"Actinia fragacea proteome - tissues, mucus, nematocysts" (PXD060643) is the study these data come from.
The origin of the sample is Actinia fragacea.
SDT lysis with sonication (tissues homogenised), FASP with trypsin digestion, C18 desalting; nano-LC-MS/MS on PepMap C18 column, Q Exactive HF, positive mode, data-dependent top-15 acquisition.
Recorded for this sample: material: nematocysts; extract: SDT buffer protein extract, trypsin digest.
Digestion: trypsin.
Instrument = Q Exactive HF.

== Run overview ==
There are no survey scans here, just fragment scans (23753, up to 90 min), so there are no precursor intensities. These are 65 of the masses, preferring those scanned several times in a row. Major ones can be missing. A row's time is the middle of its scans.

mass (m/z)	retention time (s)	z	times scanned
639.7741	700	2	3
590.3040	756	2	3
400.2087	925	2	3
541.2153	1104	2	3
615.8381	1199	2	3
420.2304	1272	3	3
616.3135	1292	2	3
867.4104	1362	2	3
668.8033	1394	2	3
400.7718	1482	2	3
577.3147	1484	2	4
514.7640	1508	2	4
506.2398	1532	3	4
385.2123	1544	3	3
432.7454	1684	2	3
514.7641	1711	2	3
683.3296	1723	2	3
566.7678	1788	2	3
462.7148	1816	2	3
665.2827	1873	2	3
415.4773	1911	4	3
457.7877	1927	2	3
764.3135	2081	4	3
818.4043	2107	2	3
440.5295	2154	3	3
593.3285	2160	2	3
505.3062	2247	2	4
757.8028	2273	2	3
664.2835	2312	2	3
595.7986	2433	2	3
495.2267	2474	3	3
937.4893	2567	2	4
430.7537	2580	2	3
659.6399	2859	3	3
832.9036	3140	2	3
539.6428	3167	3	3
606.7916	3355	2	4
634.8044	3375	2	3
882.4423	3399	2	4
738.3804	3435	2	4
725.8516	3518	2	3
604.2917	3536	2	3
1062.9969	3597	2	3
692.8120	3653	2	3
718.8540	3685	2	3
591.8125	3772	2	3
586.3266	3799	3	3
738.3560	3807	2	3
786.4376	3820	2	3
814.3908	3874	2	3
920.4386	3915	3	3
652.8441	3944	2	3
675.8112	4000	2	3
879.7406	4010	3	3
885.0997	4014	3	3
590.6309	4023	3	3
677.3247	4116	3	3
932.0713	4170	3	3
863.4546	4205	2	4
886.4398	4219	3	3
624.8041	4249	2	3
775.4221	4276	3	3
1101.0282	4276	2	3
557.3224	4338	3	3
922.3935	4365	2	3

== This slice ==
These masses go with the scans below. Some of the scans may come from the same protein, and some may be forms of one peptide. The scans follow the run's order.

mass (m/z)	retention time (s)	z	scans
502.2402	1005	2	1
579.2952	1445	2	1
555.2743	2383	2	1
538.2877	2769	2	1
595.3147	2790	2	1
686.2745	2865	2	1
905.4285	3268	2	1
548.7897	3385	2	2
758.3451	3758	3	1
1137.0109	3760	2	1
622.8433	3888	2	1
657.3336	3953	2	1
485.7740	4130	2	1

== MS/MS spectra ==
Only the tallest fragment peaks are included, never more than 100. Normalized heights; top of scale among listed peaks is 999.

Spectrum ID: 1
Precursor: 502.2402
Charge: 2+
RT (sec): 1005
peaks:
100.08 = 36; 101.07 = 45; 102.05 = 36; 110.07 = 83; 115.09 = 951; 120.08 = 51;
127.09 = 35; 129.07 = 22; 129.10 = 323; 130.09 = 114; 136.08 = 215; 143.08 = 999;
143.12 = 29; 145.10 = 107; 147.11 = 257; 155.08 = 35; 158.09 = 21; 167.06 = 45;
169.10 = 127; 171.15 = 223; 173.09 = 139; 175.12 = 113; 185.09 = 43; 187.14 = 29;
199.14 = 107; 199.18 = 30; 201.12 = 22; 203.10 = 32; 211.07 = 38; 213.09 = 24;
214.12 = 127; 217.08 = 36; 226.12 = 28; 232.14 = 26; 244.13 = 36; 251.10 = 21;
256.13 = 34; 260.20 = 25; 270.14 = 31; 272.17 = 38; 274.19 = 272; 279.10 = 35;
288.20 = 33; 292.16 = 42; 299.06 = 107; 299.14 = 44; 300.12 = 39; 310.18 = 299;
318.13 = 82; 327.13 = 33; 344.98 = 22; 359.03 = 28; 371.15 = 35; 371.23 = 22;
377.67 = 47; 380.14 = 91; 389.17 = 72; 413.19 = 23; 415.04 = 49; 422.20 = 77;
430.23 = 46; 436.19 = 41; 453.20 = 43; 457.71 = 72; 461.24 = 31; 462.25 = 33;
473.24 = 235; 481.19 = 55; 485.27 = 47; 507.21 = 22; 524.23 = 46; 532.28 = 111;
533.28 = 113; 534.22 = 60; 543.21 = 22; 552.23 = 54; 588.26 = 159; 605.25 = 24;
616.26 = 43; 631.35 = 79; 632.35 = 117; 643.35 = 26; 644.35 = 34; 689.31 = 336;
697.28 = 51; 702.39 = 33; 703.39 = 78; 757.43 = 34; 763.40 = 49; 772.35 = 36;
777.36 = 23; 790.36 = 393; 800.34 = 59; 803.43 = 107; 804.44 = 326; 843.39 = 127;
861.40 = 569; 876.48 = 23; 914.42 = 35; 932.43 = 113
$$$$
Proposed peptide: AAATTDYYK
Est. probability: 0.99
Peaks accounted for:
y(1): 147.11
y(2): 310.18
y(3): 473.24
y(4): 588.26
y(5): 689.31
y(6): 790.36
y(7): 861.40
y(8): 932.43
b(2): 143.08
b(3): 214.12
y(1)-H2O: 129.10
y(1)-NH3: 130.09
y(2)-H2O: 292.16
y(6)-H2O: 772.35
y(7)-H2O: 843.39
y(7)-H2O^2: 422.20
y(8)-H2O: 914.42
y(8)-H2O^2: 457.71
a(2): 115.09
AT-CO internal: 145.10
AT-H2O internal: 155.08
AT internal: 173.09
TT-H2O internal: 185.09
TT internal: 203.10
TD internal: 217.08
AAT-H2O internal: 226.12
AAT internal: 244.13
DY-CO internal: 251.10
DY internal: 279.10
YY-CO internal: 299.14
TTD-H2O internal: 300.12
TTD internal: 318.13
YY internal: 327.13
TDY internal: 380.14
ATTD internal: 389.17
TTDY internal: 481.19
TDYY internal: 543.21
imm. Y: 136.08

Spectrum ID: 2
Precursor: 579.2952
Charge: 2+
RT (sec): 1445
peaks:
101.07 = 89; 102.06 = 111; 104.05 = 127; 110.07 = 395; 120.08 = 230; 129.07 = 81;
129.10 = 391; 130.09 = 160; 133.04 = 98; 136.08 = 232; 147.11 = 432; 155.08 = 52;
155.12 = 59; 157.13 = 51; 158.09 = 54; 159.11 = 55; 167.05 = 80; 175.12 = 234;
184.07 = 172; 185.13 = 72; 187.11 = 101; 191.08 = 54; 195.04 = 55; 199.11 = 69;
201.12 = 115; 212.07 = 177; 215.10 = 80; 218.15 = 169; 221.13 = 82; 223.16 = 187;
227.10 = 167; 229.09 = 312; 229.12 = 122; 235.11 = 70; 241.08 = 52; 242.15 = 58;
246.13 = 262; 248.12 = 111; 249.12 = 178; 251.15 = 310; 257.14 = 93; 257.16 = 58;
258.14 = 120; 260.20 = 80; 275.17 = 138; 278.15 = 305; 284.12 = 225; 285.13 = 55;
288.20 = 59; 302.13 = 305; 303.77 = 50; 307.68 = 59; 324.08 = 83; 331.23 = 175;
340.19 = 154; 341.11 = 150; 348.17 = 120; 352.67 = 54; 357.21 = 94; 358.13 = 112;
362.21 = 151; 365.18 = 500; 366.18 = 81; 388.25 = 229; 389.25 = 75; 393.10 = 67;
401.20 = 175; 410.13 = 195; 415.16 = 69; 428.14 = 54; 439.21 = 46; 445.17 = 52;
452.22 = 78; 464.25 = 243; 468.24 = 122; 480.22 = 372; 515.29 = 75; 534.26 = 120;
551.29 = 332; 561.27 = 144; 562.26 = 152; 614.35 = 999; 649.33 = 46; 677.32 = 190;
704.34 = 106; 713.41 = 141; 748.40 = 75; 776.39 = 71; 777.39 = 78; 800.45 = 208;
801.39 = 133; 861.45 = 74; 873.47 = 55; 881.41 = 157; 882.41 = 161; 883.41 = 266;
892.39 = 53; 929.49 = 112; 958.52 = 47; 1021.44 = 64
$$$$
Proposed peptide: NNESVPELQK
Est. probability: 0.99
Peaks accounted for:
y(1): 147.11
y(2): 275.17
y(3): 388.25
y(5): 614.35
y(5)^2: 307.68
y(6): 713.41
y(6)^2: 357.21
y(7): 800.45
y(8): 929.49
b(2): 229.09
b(3): 358.13
b(4): 445.17
b(8): 883.41
y(1)-H2O: 129.10
y(1)-NH3: 130.09
y(2)-H2O: 257.16
y(2)-NH3: 258.14
b(2)-NH3: 212.07
b(3)-NH3: 341.11
b(4)-NH3: 428.14
PEL internal: 340.19
PELQ internal: 468.24
imm. Q: 101.07
imm. E: 102.06

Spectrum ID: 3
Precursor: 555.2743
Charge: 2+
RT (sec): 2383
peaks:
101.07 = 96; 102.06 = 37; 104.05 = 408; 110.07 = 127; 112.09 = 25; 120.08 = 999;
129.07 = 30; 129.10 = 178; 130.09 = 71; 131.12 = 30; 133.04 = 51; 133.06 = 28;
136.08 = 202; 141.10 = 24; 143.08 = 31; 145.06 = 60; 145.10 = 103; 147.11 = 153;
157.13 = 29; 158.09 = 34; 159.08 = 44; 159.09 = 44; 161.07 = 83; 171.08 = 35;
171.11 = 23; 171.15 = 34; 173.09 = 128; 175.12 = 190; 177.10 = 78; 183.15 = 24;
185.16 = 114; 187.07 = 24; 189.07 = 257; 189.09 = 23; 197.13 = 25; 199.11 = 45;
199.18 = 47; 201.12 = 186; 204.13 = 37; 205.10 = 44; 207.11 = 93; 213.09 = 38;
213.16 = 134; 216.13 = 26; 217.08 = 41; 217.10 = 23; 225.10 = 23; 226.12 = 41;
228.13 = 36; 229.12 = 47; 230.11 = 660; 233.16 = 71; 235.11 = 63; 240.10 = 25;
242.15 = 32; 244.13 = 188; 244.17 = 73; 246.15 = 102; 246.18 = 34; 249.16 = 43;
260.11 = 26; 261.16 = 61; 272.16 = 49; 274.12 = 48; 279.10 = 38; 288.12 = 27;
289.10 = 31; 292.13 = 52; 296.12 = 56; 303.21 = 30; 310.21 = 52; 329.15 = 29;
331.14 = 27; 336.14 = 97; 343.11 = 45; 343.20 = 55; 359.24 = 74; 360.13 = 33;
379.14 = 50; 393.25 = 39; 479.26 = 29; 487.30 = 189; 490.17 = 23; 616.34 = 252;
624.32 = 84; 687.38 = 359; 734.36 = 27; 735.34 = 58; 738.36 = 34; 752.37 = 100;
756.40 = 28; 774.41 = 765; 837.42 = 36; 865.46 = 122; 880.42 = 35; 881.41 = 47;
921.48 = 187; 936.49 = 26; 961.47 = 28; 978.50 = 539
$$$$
Proposed peptide: MGFSAEQIAR
Est. probability: 0.99
Peaks accounted for:
y(1): 175.12
y(2): 246.15
y(3): 359.24
y(4): 487.30
y(5): 616.34
y(6): 687.38
y(7): 774.41
y(8): 921.48
y(9): 978.50
b(2): 189.07
b(3): 336.14
y(1)-NH3: 158.09
y(7)-H2O: 756.40
y(9)-NH3: 961.47
a(2): 161.07
SA internal: 159.08
GF-CO internal: 177.10
GF internal: 205.10
FS-CO internal: 207.11
FS-H2O internal: 217.10
FS internal: 235.11
QI internal: 242.15
GFS-H2O internal: 274.12
SAE internal: 288.12
GFS internal: 292.13
AEQ internal: 329.15
imm. Q: 101.07
imm. E: 102.06
imm. M: 104.05
imm. R-NH3: 112.09
imm. F: 120.08
Probable second peptide in the scan: SGVIQC(cam)AFVK, charge 2, m/z 554.80; its peaks: b(2) 145.06, y(1) 147.11, b(3) 244.13, y(2) 246.18, y(3) 393.25, y(5) 624.32, y(6) 752.37, y(7) 865.46

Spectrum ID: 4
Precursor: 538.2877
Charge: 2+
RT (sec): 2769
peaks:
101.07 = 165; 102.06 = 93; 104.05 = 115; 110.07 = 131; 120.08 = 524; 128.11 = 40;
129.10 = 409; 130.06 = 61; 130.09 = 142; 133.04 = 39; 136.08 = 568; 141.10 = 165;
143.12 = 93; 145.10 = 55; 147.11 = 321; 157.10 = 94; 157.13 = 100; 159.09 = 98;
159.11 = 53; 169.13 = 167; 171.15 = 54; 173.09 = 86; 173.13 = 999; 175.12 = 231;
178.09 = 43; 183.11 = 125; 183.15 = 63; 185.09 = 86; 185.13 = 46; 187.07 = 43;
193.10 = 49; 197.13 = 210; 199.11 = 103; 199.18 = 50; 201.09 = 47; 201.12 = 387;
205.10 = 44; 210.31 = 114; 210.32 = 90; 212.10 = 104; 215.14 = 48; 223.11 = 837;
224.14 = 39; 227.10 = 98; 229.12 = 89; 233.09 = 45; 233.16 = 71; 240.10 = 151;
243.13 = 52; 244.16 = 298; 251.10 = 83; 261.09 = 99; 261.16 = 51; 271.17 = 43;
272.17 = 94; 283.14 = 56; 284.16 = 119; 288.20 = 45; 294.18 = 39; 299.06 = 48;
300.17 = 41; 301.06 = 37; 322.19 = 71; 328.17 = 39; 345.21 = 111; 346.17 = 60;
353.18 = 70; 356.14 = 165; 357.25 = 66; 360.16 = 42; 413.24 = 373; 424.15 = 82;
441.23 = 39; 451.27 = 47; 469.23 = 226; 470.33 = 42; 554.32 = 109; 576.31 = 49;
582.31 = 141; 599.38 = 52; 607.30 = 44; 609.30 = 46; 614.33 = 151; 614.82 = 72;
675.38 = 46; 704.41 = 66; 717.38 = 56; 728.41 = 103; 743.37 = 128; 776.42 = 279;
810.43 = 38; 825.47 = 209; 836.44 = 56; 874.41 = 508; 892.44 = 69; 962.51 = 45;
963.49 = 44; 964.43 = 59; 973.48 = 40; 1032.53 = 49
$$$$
Proposed peptide: SYPEELLPK
Est. probability: 0.99
Peaks accounted for:
y(1): 147.11
y(2): 244.16
y(3): 357.25
y(4): 470.33
y(5): 599.38
y(6): 728.41
y(7): 825.47
y(7)^2: 413.24
b(2): 251.10
y(1)-H2O: 129.10
y(1)-NH3: 130.09
a(2): 223.11
PEE internal: 356.14
PEEL internal: 469.23
PEELL internal: 582.31
imm. E: 102.06
imm. Y: 136.08

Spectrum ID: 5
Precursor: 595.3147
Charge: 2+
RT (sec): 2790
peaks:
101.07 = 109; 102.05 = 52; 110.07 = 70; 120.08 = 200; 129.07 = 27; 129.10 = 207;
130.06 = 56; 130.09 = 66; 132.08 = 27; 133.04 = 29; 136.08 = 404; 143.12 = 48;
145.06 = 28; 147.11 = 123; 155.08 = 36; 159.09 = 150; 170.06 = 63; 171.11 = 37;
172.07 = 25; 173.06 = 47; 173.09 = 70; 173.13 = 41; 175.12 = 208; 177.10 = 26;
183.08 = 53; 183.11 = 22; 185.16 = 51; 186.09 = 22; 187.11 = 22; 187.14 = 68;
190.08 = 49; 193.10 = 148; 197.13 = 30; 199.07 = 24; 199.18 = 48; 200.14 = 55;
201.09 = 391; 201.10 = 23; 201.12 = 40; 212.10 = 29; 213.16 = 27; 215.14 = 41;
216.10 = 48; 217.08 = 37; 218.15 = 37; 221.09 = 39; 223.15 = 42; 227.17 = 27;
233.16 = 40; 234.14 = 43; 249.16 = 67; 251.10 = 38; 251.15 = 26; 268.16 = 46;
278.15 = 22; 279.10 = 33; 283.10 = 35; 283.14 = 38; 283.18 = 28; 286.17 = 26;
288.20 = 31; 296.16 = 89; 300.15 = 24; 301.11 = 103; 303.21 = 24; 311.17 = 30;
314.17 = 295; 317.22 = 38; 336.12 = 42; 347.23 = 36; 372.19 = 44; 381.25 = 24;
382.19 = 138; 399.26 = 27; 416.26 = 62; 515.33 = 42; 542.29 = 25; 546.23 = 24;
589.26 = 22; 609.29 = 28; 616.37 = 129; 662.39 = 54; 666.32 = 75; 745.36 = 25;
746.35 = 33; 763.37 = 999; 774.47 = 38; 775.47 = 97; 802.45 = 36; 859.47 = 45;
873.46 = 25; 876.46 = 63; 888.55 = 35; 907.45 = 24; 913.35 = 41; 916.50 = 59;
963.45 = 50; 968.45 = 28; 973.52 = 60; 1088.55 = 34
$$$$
Proposed peptide: EALIPGGVYDR
Est. probability: 0.99
Peaks accounted for:
y(1): 175.12
y(5): 609.29
y(6): 666.32
y(7): 763.37
y(7)^2: 382.19
y(8): 876.46
b(2): 201.09
b(3): 314.17
y(7)-H2O: 745.36
y(7)-NH3: 746.35
b(2)-H2O: 183.08
b(3)-H2O: 296.16
a(1): 102.05
a(2): 173.09
a(3): 286.17
PG internal: 155.08
LI-CO internal: 199.18
PGG internal: 212.10
LI internal: 227.17
YD-CO internal: 251.10
IPG internal: 268.16
YD internal: 279.10
PGGV internal: 311.17
LIPG internal: 381.25
PGGVYD internal: 589.26
imm. Y: 136.08

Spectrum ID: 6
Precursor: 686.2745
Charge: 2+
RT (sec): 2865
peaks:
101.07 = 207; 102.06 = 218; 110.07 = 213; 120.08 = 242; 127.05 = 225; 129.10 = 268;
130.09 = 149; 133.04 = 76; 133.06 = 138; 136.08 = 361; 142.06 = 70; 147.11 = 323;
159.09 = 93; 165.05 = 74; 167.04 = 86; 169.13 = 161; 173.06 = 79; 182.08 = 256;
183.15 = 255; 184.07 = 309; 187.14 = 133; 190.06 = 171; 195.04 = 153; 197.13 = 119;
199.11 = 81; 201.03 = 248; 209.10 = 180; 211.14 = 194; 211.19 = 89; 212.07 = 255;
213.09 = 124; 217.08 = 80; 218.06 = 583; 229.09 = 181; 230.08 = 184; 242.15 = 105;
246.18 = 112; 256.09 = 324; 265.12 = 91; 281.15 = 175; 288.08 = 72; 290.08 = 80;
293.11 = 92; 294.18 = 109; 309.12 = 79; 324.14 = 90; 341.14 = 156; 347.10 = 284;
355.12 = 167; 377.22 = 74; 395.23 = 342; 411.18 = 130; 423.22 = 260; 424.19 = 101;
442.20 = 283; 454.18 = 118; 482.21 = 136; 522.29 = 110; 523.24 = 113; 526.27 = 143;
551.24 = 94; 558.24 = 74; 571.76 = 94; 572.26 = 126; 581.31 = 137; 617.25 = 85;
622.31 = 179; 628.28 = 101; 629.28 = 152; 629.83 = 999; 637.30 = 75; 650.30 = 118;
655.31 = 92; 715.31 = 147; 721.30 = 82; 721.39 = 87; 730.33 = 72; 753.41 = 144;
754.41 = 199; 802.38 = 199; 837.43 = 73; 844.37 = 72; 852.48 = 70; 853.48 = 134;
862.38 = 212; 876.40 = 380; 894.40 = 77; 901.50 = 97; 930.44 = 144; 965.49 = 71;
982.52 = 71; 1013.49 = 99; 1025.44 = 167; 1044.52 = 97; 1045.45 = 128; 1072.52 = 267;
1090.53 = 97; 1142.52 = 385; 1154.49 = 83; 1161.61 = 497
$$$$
Proposed peptide: GC(cam)EYFSWHATN
Est. probability: 0.99
Peaks accounted for:
y(1): 133.06
y(4): 442.20
y(5): 628.28
y(6): 715.31
y(7): 862.38
y(8): 1025.44
y(9): 1154.49
b(2): 218.06
b(3): 347.10
y(2)-NH3: 217.08
y(4)-H2O: 424.19
y(7)-H2O: 844.37
a(2): 190.06
imm. E: 102.06
imm. H: 110.07
imm. F: 120.08
imm. C(cam): 133.04
imm. Y: 136.08
imm. W: 159.09

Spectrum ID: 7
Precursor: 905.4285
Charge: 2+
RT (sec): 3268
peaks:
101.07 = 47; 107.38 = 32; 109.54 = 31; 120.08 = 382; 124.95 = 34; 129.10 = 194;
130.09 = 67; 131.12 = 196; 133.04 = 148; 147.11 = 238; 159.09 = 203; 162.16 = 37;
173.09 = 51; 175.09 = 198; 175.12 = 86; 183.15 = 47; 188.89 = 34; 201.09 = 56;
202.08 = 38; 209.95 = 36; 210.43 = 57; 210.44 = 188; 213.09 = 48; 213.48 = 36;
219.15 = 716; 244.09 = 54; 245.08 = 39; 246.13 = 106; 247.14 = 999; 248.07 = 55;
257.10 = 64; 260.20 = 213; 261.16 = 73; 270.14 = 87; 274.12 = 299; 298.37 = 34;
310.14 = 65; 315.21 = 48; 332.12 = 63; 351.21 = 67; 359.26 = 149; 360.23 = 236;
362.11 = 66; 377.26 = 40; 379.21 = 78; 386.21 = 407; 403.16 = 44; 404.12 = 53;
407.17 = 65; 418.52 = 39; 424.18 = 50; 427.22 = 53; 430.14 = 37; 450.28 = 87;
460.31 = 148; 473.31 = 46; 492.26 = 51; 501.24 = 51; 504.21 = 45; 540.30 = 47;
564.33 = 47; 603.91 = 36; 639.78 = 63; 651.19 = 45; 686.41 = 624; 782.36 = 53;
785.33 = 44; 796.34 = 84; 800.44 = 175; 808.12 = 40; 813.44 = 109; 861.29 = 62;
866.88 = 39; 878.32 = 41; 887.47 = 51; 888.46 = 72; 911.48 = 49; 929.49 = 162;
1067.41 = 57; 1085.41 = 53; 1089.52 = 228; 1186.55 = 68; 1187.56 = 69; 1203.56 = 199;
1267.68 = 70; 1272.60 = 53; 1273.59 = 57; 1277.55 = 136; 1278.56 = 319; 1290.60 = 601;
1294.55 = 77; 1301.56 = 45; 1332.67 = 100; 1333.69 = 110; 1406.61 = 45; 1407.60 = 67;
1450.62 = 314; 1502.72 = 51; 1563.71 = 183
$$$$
Proposed peptide: FVLC(cam)SNC(cam)ENPETVLK
Est. probability: 0.99
Peaks accounted for:
y(1): 147.11
y(2): 260.20
y(3): 359.26
y(4): 460.31
y(6): 686.41
y(7): 800.44
y(8): 929.49
y(9): 1089.52
y(10): 1203.56
y(11): 1290.60
y(12): 1450.62
y(13): 1563.71
y(13)^2: 782.36
b(2): 247.14
b(3): 360.23
y(1)-H2O: 129.10
y(1)-NH3: 130.09
y(8)-H2O: 911.48
y(10)-NH3: 1186.55
y(11)-H2O: 1272.60
a(2): 219.15
SN internal: 202.08
EN internal: 244.09
LC(cam)-CO internal: 246.13
C(cam)S internal: 248.07
LC(cam) internal: 274.12
C(cam)SN internal: 362.11
NC(cam)E internal: 404.12
PETV internal: 427.22
PETVL internal: 540.30
imm. F: 120.08
imm. C(cam): 133.04
y(10)-NH3 iso1: 1187.56
y(11)-H2O iso1: 1273.59

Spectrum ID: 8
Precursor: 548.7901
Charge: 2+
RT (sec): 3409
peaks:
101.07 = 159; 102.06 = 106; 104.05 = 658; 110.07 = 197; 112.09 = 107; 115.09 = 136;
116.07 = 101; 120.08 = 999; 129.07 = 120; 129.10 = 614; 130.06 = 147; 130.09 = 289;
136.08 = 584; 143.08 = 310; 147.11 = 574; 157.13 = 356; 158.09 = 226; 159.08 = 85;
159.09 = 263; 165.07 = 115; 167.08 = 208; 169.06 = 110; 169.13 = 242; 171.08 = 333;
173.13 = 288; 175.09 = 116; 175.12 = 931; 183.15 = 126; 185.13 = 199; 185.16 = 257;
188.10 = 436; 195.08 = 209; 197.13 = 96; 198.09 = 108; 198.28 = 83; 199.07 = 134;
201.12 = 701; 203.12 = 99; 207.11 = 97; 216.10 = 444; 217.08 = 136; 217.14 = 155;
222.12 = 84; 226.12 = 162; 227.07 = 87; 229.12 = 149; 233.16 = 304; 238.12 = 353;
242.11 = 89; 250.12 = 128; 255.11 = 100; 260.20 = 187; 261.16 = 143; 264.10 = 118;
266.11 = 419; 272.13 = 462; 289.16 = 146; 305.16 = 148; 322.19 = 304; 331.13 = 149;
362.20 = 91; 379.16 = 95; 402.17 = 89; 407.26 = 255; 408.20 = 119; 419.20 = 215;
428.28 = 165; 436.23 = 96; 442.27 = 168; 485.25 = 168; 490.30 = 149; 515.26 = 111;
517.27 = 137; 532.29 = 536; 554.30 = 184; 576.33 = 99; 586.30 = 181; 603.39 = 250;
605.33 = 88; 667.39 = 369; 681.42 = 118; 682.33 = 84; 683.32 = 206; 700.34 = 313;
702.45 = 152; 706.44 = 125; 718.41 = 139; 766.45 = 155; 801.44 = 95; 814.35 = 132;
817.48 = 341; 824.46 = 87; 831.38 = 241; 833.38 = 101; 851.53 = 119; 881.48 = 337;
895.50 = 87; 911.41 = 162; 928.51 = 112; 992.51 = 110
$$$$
Proposed peptide: unassigned

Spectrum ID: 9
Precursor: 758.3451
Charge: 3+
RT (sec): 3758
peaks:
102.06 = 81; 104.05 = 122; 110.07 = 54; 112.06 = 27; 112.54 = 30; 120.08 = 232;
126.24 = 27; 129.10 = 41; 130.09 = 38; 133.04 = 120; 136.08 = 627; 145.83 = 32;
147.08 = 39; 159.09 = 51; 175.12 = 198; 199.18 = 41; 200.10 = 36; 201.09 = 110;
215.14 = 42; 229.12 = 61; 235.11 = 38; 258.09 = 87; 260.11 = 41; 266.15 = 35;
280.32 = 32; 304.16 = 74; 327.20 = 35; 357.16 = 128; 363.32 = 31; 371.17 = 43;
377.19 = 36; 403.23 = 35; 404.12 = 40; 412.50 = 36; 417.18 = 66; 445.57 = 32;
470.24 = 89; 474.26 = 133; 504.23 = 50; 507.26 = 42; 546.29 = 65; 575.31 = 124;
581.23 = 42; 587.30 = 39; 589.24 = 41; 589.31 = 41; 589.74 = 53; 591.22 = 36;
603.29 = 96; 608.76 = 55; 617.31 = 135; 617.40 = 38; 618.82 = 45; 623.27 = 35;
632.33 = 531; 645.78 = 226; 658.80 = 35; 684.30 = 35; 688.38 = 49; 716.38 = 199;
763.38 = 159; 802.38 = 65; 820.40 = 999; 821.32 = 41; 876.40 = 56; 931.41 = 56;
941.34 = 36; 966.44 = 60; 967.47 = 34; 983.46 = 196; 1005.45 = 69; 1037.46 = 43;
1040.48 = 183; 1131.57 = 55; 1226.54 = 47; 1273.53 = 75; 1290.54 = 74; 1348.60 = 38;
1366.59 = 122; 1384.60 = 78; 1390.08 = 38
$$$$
Proposed peptide: LPC(cam)VFVC(cam)ENNGYGMGTAVER
Est. probability: 0.99
Peaks accounted for:
y(1): 175.12
y(2): 304.16
y(3): 403.23
y(4): 474.26
y(5): 575.31
y(6): 632.33
y(7): 763.38
y(8): 820.40
y(9): 983.46
y(10): 1040.48
b(3): 371.17
b(4): 470.24
b(5): 617.31
b(6): 716.38
b(7): 876.40
b(8): 1005.45
y(8)-H2O: 802.38
b(11)-NH3: 1273.53
a(5): 589.31
a(6): 688.38
VE internal: 229.12
PC(cam) internal: 258.09
C(cam)V internal: 260.11
PC(cam)V internal: 357.16
C(cam)EN internal: 404.12
PC(cam)VF internal: 504.23
PC(cam)VFV internal: 603.29
imm. E: 102.06
imm. M: 104.05
imm. F: 120.08
imm. C(cam): 133.04
imm. Y: 136.08

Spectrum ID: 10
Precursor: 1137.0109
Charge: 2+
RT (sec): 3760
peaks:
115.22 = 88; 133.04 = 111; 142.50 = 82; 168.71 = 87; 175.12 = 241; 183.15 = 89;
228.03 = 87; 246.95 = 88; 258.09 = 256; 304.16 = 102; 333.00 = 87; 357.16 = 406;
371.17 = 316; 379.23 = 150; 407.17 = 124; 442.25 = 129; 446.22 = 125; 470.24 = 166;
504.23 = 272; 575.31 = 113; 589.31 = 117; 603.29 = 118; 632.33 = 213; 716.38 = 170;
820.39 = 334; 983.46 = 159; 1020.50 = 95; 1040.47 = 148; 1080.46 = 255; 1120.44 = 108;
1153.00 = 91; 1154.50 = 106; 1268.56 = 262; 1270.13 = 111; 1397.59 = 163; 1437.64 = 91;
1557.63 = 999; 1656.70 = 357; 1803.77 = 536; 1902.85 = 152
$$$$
The same neutral mass as scan 9, in a different charge state and at about the same time. Recurring here: scan 9's b(6), y(1), y(2), y(5), y(6), y(8), y(9) and y(10).
Proposed peptide: LPC(cam)VFVC(cam)ENNGYGMGTAVER
Est. probability: 0.99
Peaks accounted for:
y(1): 175.12
y(2): 304.16
y(5): 575.31
y(6): 632.33
y(8): 820.39
y(9): 983.46
y(10): 1040.47
y(11): 1154.50
y(12): 1268.56
y(13): 1397.59
y(14): 1557.63
y(15): 1656.70
y(16): 1803.77
y(17): 1902.85
y(19)^2: 1080.46
b(3): 371.17
b(4): 470.24
b(6): 716.38
a(2): 183.15
a(4): 442.25
PC(cam) internal: 258.09
PC(cam)V internal: 357.16
C(cam)VF internal: 407.17
PC(cam)VF internal: 504.23
imm. C(cam): 133.04

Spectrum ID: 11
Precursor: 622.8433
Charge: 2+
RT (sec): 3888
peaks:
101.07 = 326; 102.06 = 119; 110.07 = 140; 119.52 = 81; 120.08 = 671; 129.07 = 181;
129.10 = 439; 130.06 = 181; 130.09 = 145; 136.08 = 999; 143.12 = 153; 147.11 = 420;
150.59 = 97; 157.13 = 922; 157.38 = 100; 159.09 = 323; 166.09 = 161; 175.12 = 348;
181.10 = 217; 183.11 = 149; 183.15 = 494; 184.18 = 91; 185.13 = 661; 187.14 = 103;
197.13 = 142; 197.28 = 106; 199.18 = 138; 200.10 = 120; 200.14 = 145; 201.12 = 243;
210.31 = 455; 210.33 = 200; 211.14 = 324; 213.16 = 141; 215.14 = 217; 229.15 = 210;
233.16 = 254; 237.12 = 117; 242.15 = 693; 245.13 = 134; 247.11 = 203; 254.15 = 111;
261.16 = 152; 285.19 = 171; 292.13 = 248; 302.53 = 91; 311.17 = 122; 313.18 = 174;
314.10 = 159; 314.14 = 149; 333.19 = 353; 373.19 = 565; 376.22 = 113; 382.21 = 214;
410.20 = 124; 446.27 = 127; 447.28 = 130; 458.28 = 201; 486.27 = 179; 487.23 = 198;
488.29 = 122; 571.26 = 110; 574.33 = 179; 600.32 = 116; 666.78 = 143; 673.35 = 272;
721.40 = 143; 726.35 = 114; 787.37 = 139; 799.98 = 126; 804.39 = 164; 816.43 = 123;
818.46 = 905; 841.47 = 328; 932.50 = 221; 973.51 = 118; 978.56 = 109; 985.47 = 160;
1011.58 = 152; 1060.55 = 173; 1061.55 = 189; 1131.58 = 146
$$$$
Proposed peptide: LAGANPFQIWK
Est. probability: 0.99
Peaks accounted for:
y(1): 147.11
y(2): 333.19
y(3): 446.27
y(4): 574.33
y(5): 721.40
y(6): 818.46
y(7): 932.50
y(9): 1060.55
y(10): 1131.58
b(2): 185.13
b(3): 242.15
b(4): 313.18
y(1)-H2O: 129.10
y(1)-NH3: 130.09
b(5)-NH3: 410.20
a(2): 157.13
a(4): 285.19
AGA internal: 200.10
AGAN internal: 314.14
PFQ internal: 373.19
PFQI internal: 486.27
NPFQ internal: 487.23
imm. Q: 101.07
imm. F: 120.08
imm. W: 159.09
y(9) iso1: 1061.55

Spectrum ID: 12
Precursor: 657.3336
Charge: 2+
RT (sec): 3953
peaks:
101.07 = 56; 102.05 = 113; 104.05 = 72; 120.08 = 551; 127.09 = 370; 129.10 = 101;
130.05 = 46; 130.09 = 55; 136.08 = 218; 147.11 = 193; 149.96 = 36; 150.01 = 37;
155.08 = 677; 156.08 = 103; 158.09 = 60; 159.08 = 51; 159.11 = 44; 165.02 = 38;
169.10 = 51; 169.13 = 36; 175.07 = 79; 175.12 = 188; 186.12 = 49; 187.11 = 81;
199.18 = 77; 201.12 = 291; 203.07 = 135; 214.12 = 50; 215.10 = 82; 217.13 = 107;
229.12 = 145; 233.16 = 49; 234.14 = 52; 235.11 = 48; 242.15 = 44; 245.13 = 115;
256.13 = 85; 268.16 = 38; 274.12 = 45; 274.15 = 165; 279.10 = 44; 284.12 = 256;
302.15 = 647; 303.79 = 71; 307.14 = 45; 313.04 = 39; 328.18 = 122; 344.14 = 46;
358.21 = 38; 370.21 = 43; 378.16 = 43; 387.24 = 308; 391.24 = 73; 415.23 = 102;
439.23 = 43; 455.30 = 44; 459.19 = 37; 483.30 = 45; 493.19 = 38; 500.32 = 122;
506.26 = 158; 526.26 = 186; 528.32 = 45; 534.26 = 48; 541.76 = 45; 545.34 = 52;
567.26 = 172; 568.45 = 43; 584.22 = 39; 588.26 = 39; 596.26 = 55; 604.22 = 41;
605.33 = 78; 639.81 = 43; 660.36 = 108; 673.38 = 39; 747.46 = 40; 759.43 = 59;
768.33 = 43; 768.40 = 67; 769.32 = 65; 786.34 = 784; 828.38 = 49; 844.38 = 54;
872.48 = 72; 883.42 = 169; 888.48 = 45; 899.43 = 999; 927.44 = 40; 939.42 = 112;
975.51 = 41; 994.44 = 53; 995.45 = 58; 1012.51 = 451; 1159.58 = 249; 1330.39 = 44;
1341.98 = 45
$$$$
Proposed peptide: GPFLLEMSTYR
Est. probability: 0.99
Peaks accounted for:
y(1): 175.12
y(3): 439.23
y(4): 526.26
y(6): 786.34
y(7): 899.43
y(8): 1012.51
y(9): 1159.58
b(2): 155.08
b(3): 302.15
b(4): 415.23
b(5): 528.32
y(1)-NH3: 158.09
y(6)-H2O: 768.33
y(6)-NH3: 769.32
a(2): 127.09
a(3): 274.15
a(4): 387.24
a(5): 500.32
PF-CO internal: 217.13
PF internal: 245.13
PFL internal: 358.21
imm. E: 102.05
imm. M: 104.05
imm. F: 120.08
imm. Y: 136.08
Probable second peptide in the scan: DSVEDYVDLMK, charge 2, m/z 657.30; its peaks: y(1) 147.11, b(2) 203.07, y(3) 391.24, y(4) 506.26, y(5) 605.33, y(6) 768.40, y(7) 883.42

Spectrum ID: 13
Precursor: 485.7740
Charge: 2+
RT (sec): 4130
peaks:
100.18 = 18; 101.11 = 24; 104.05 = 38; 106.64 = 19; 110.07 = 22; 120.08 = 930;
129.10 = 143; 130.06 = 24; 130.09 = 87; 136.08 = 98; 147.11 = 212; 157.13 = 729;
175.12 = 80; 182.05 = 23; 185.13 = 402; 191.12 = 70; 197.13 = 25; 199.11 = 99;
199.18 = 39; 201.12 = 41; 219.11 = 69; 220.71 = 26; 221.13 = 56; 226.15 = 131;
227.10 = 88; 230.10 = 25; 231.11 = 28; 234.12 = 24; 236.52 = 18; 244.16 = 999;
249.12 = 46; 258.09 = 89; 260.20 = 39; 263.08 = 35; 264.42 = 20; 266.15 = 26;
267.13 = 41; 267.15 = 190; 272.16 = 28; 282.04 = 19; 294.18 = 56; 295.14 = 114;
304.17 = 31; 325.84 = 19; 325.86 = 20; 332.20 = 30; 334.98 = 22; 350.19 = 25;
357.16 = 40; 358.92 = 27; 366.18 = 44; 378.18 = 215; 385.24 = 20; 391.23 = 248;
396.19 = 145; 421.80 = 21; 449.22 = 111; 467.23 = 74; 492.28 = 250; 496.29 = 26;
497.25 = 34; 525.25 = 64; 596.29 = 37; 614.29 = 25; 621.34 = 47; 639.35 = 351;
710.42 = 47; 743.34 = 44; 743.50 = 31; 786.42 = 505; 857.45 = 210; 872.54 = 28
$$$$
Proposed peptide: LAFFTFPK
Est. probability: 0.99
Peaks accounted for:
y(1): 147.11
y(2): 244.16
y(3): 391.23
y(4): 492.28
y(5): 639.35
y(6): 786.42
y(7): 857.45
b(2): 185.13
b(3): 332.20
y(1)-H2O: 129.10
y(1)-NH3: 130.09
y(2)-H2O: 226.15
y(5)-H2O: 621.34
a(2): 157.13
AF-CO internal: 191.12
AF internal: 219.11
FT-CO internal: 221.13
FT-H2O internal: 231.11
FT internal: 249.12
FF-CO internal: 267.15
FF internal: 295.14
AFF internal: 366.18
FFT-H2O internal: 378.18
FFT internal: 396.19
AFFT internal: 467.23
imm. K: 101.11
imm. F: 120.08

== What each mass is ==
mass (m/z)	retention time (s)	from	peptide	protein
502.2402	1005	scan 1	AAATTDYYK	Pyruvate dehydrogenase E1 component subunit alpha (A0A6P8HRK4)
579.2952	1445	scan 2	NNESVPELQK	Regulator of nonsense transcripts 1-like (A0A6P8IDS2)
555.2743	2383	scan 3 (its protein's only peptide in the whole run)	MGFSAEQIAR	Tumor suppressor candidate 3-like (A0A6P8HCE7) (rests on one peptide)
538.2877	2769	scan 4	SYPEELLPK	Eukaryotic translation initiation factor 5 (A0A6P8HRS7)
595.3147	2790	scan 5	EALIPGGVYDR	Regulator of nonsense transcripts 1-like (A0A6P8IDS2)
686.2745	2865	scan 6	GC(cam)EYFSWHATN	Pyruvate dehydrogenase E1 component subunit alpha (A0A6P8HRK4)
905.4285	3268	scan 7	FVLC(cam)SNC(cam)ENPETVLK	Eukaryotic translation initiation factor 5 (A0A6P8HRS7)
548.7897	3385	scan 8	unknown	-
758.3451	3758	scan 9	LPC(cam)VFVC(cam)ENNGYGMGTAVER	Pyruvate dehydrogenase E1 component subunit alpha (A0A6P8HRK4)
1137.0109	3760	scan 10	LPC(cam)VFVC(cam)ENNGYGMGTAVER	Pyruvate dehydrogenase E1 component subunit alpha (A0A6P8HRK4)
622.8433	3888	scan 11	LAGANPFQIWK	Allene oxide synthase-lipoxygenase protein-like (A0A6P8J1I0)
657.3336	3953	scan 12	GPFLLEMSTYR	Pyruvate dehydrogenase E1 component subunit alpha (A0A6P8HRK4)
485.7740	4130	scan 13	LAFFTFPK	Regulator of nonsense transcripts 1-like (A0A6P8IDS2)

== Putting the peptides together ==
- Scans 1, 6, 9, 10 and 12: 4 peptides of Pyruvate dehydrogenase E1 component subunit alpha (LOC116294308, A0A6P8HRK4, Actinia tenebrosa). These scans cover residues 219-247, 281-291 and 384-394 of its 394 residues.
- Scans 2, 5 and 13: 3 peptides of Regulator of nonsense transcripts 1-like (LOC116299947, A0A6P8IDS2, Actinia tenebrosa). These scans cover residues 329-336, 554-563 and 926-936 of its 1116 residues.
- Scans 4 and 7: 2 peptides of Eukaryotic translation initiation factor 5 (LOC116294379, A0A6P8HRS7, Actinia tenebrosa). These scans cover residues 97-111 and 322-330 of its 434 residues.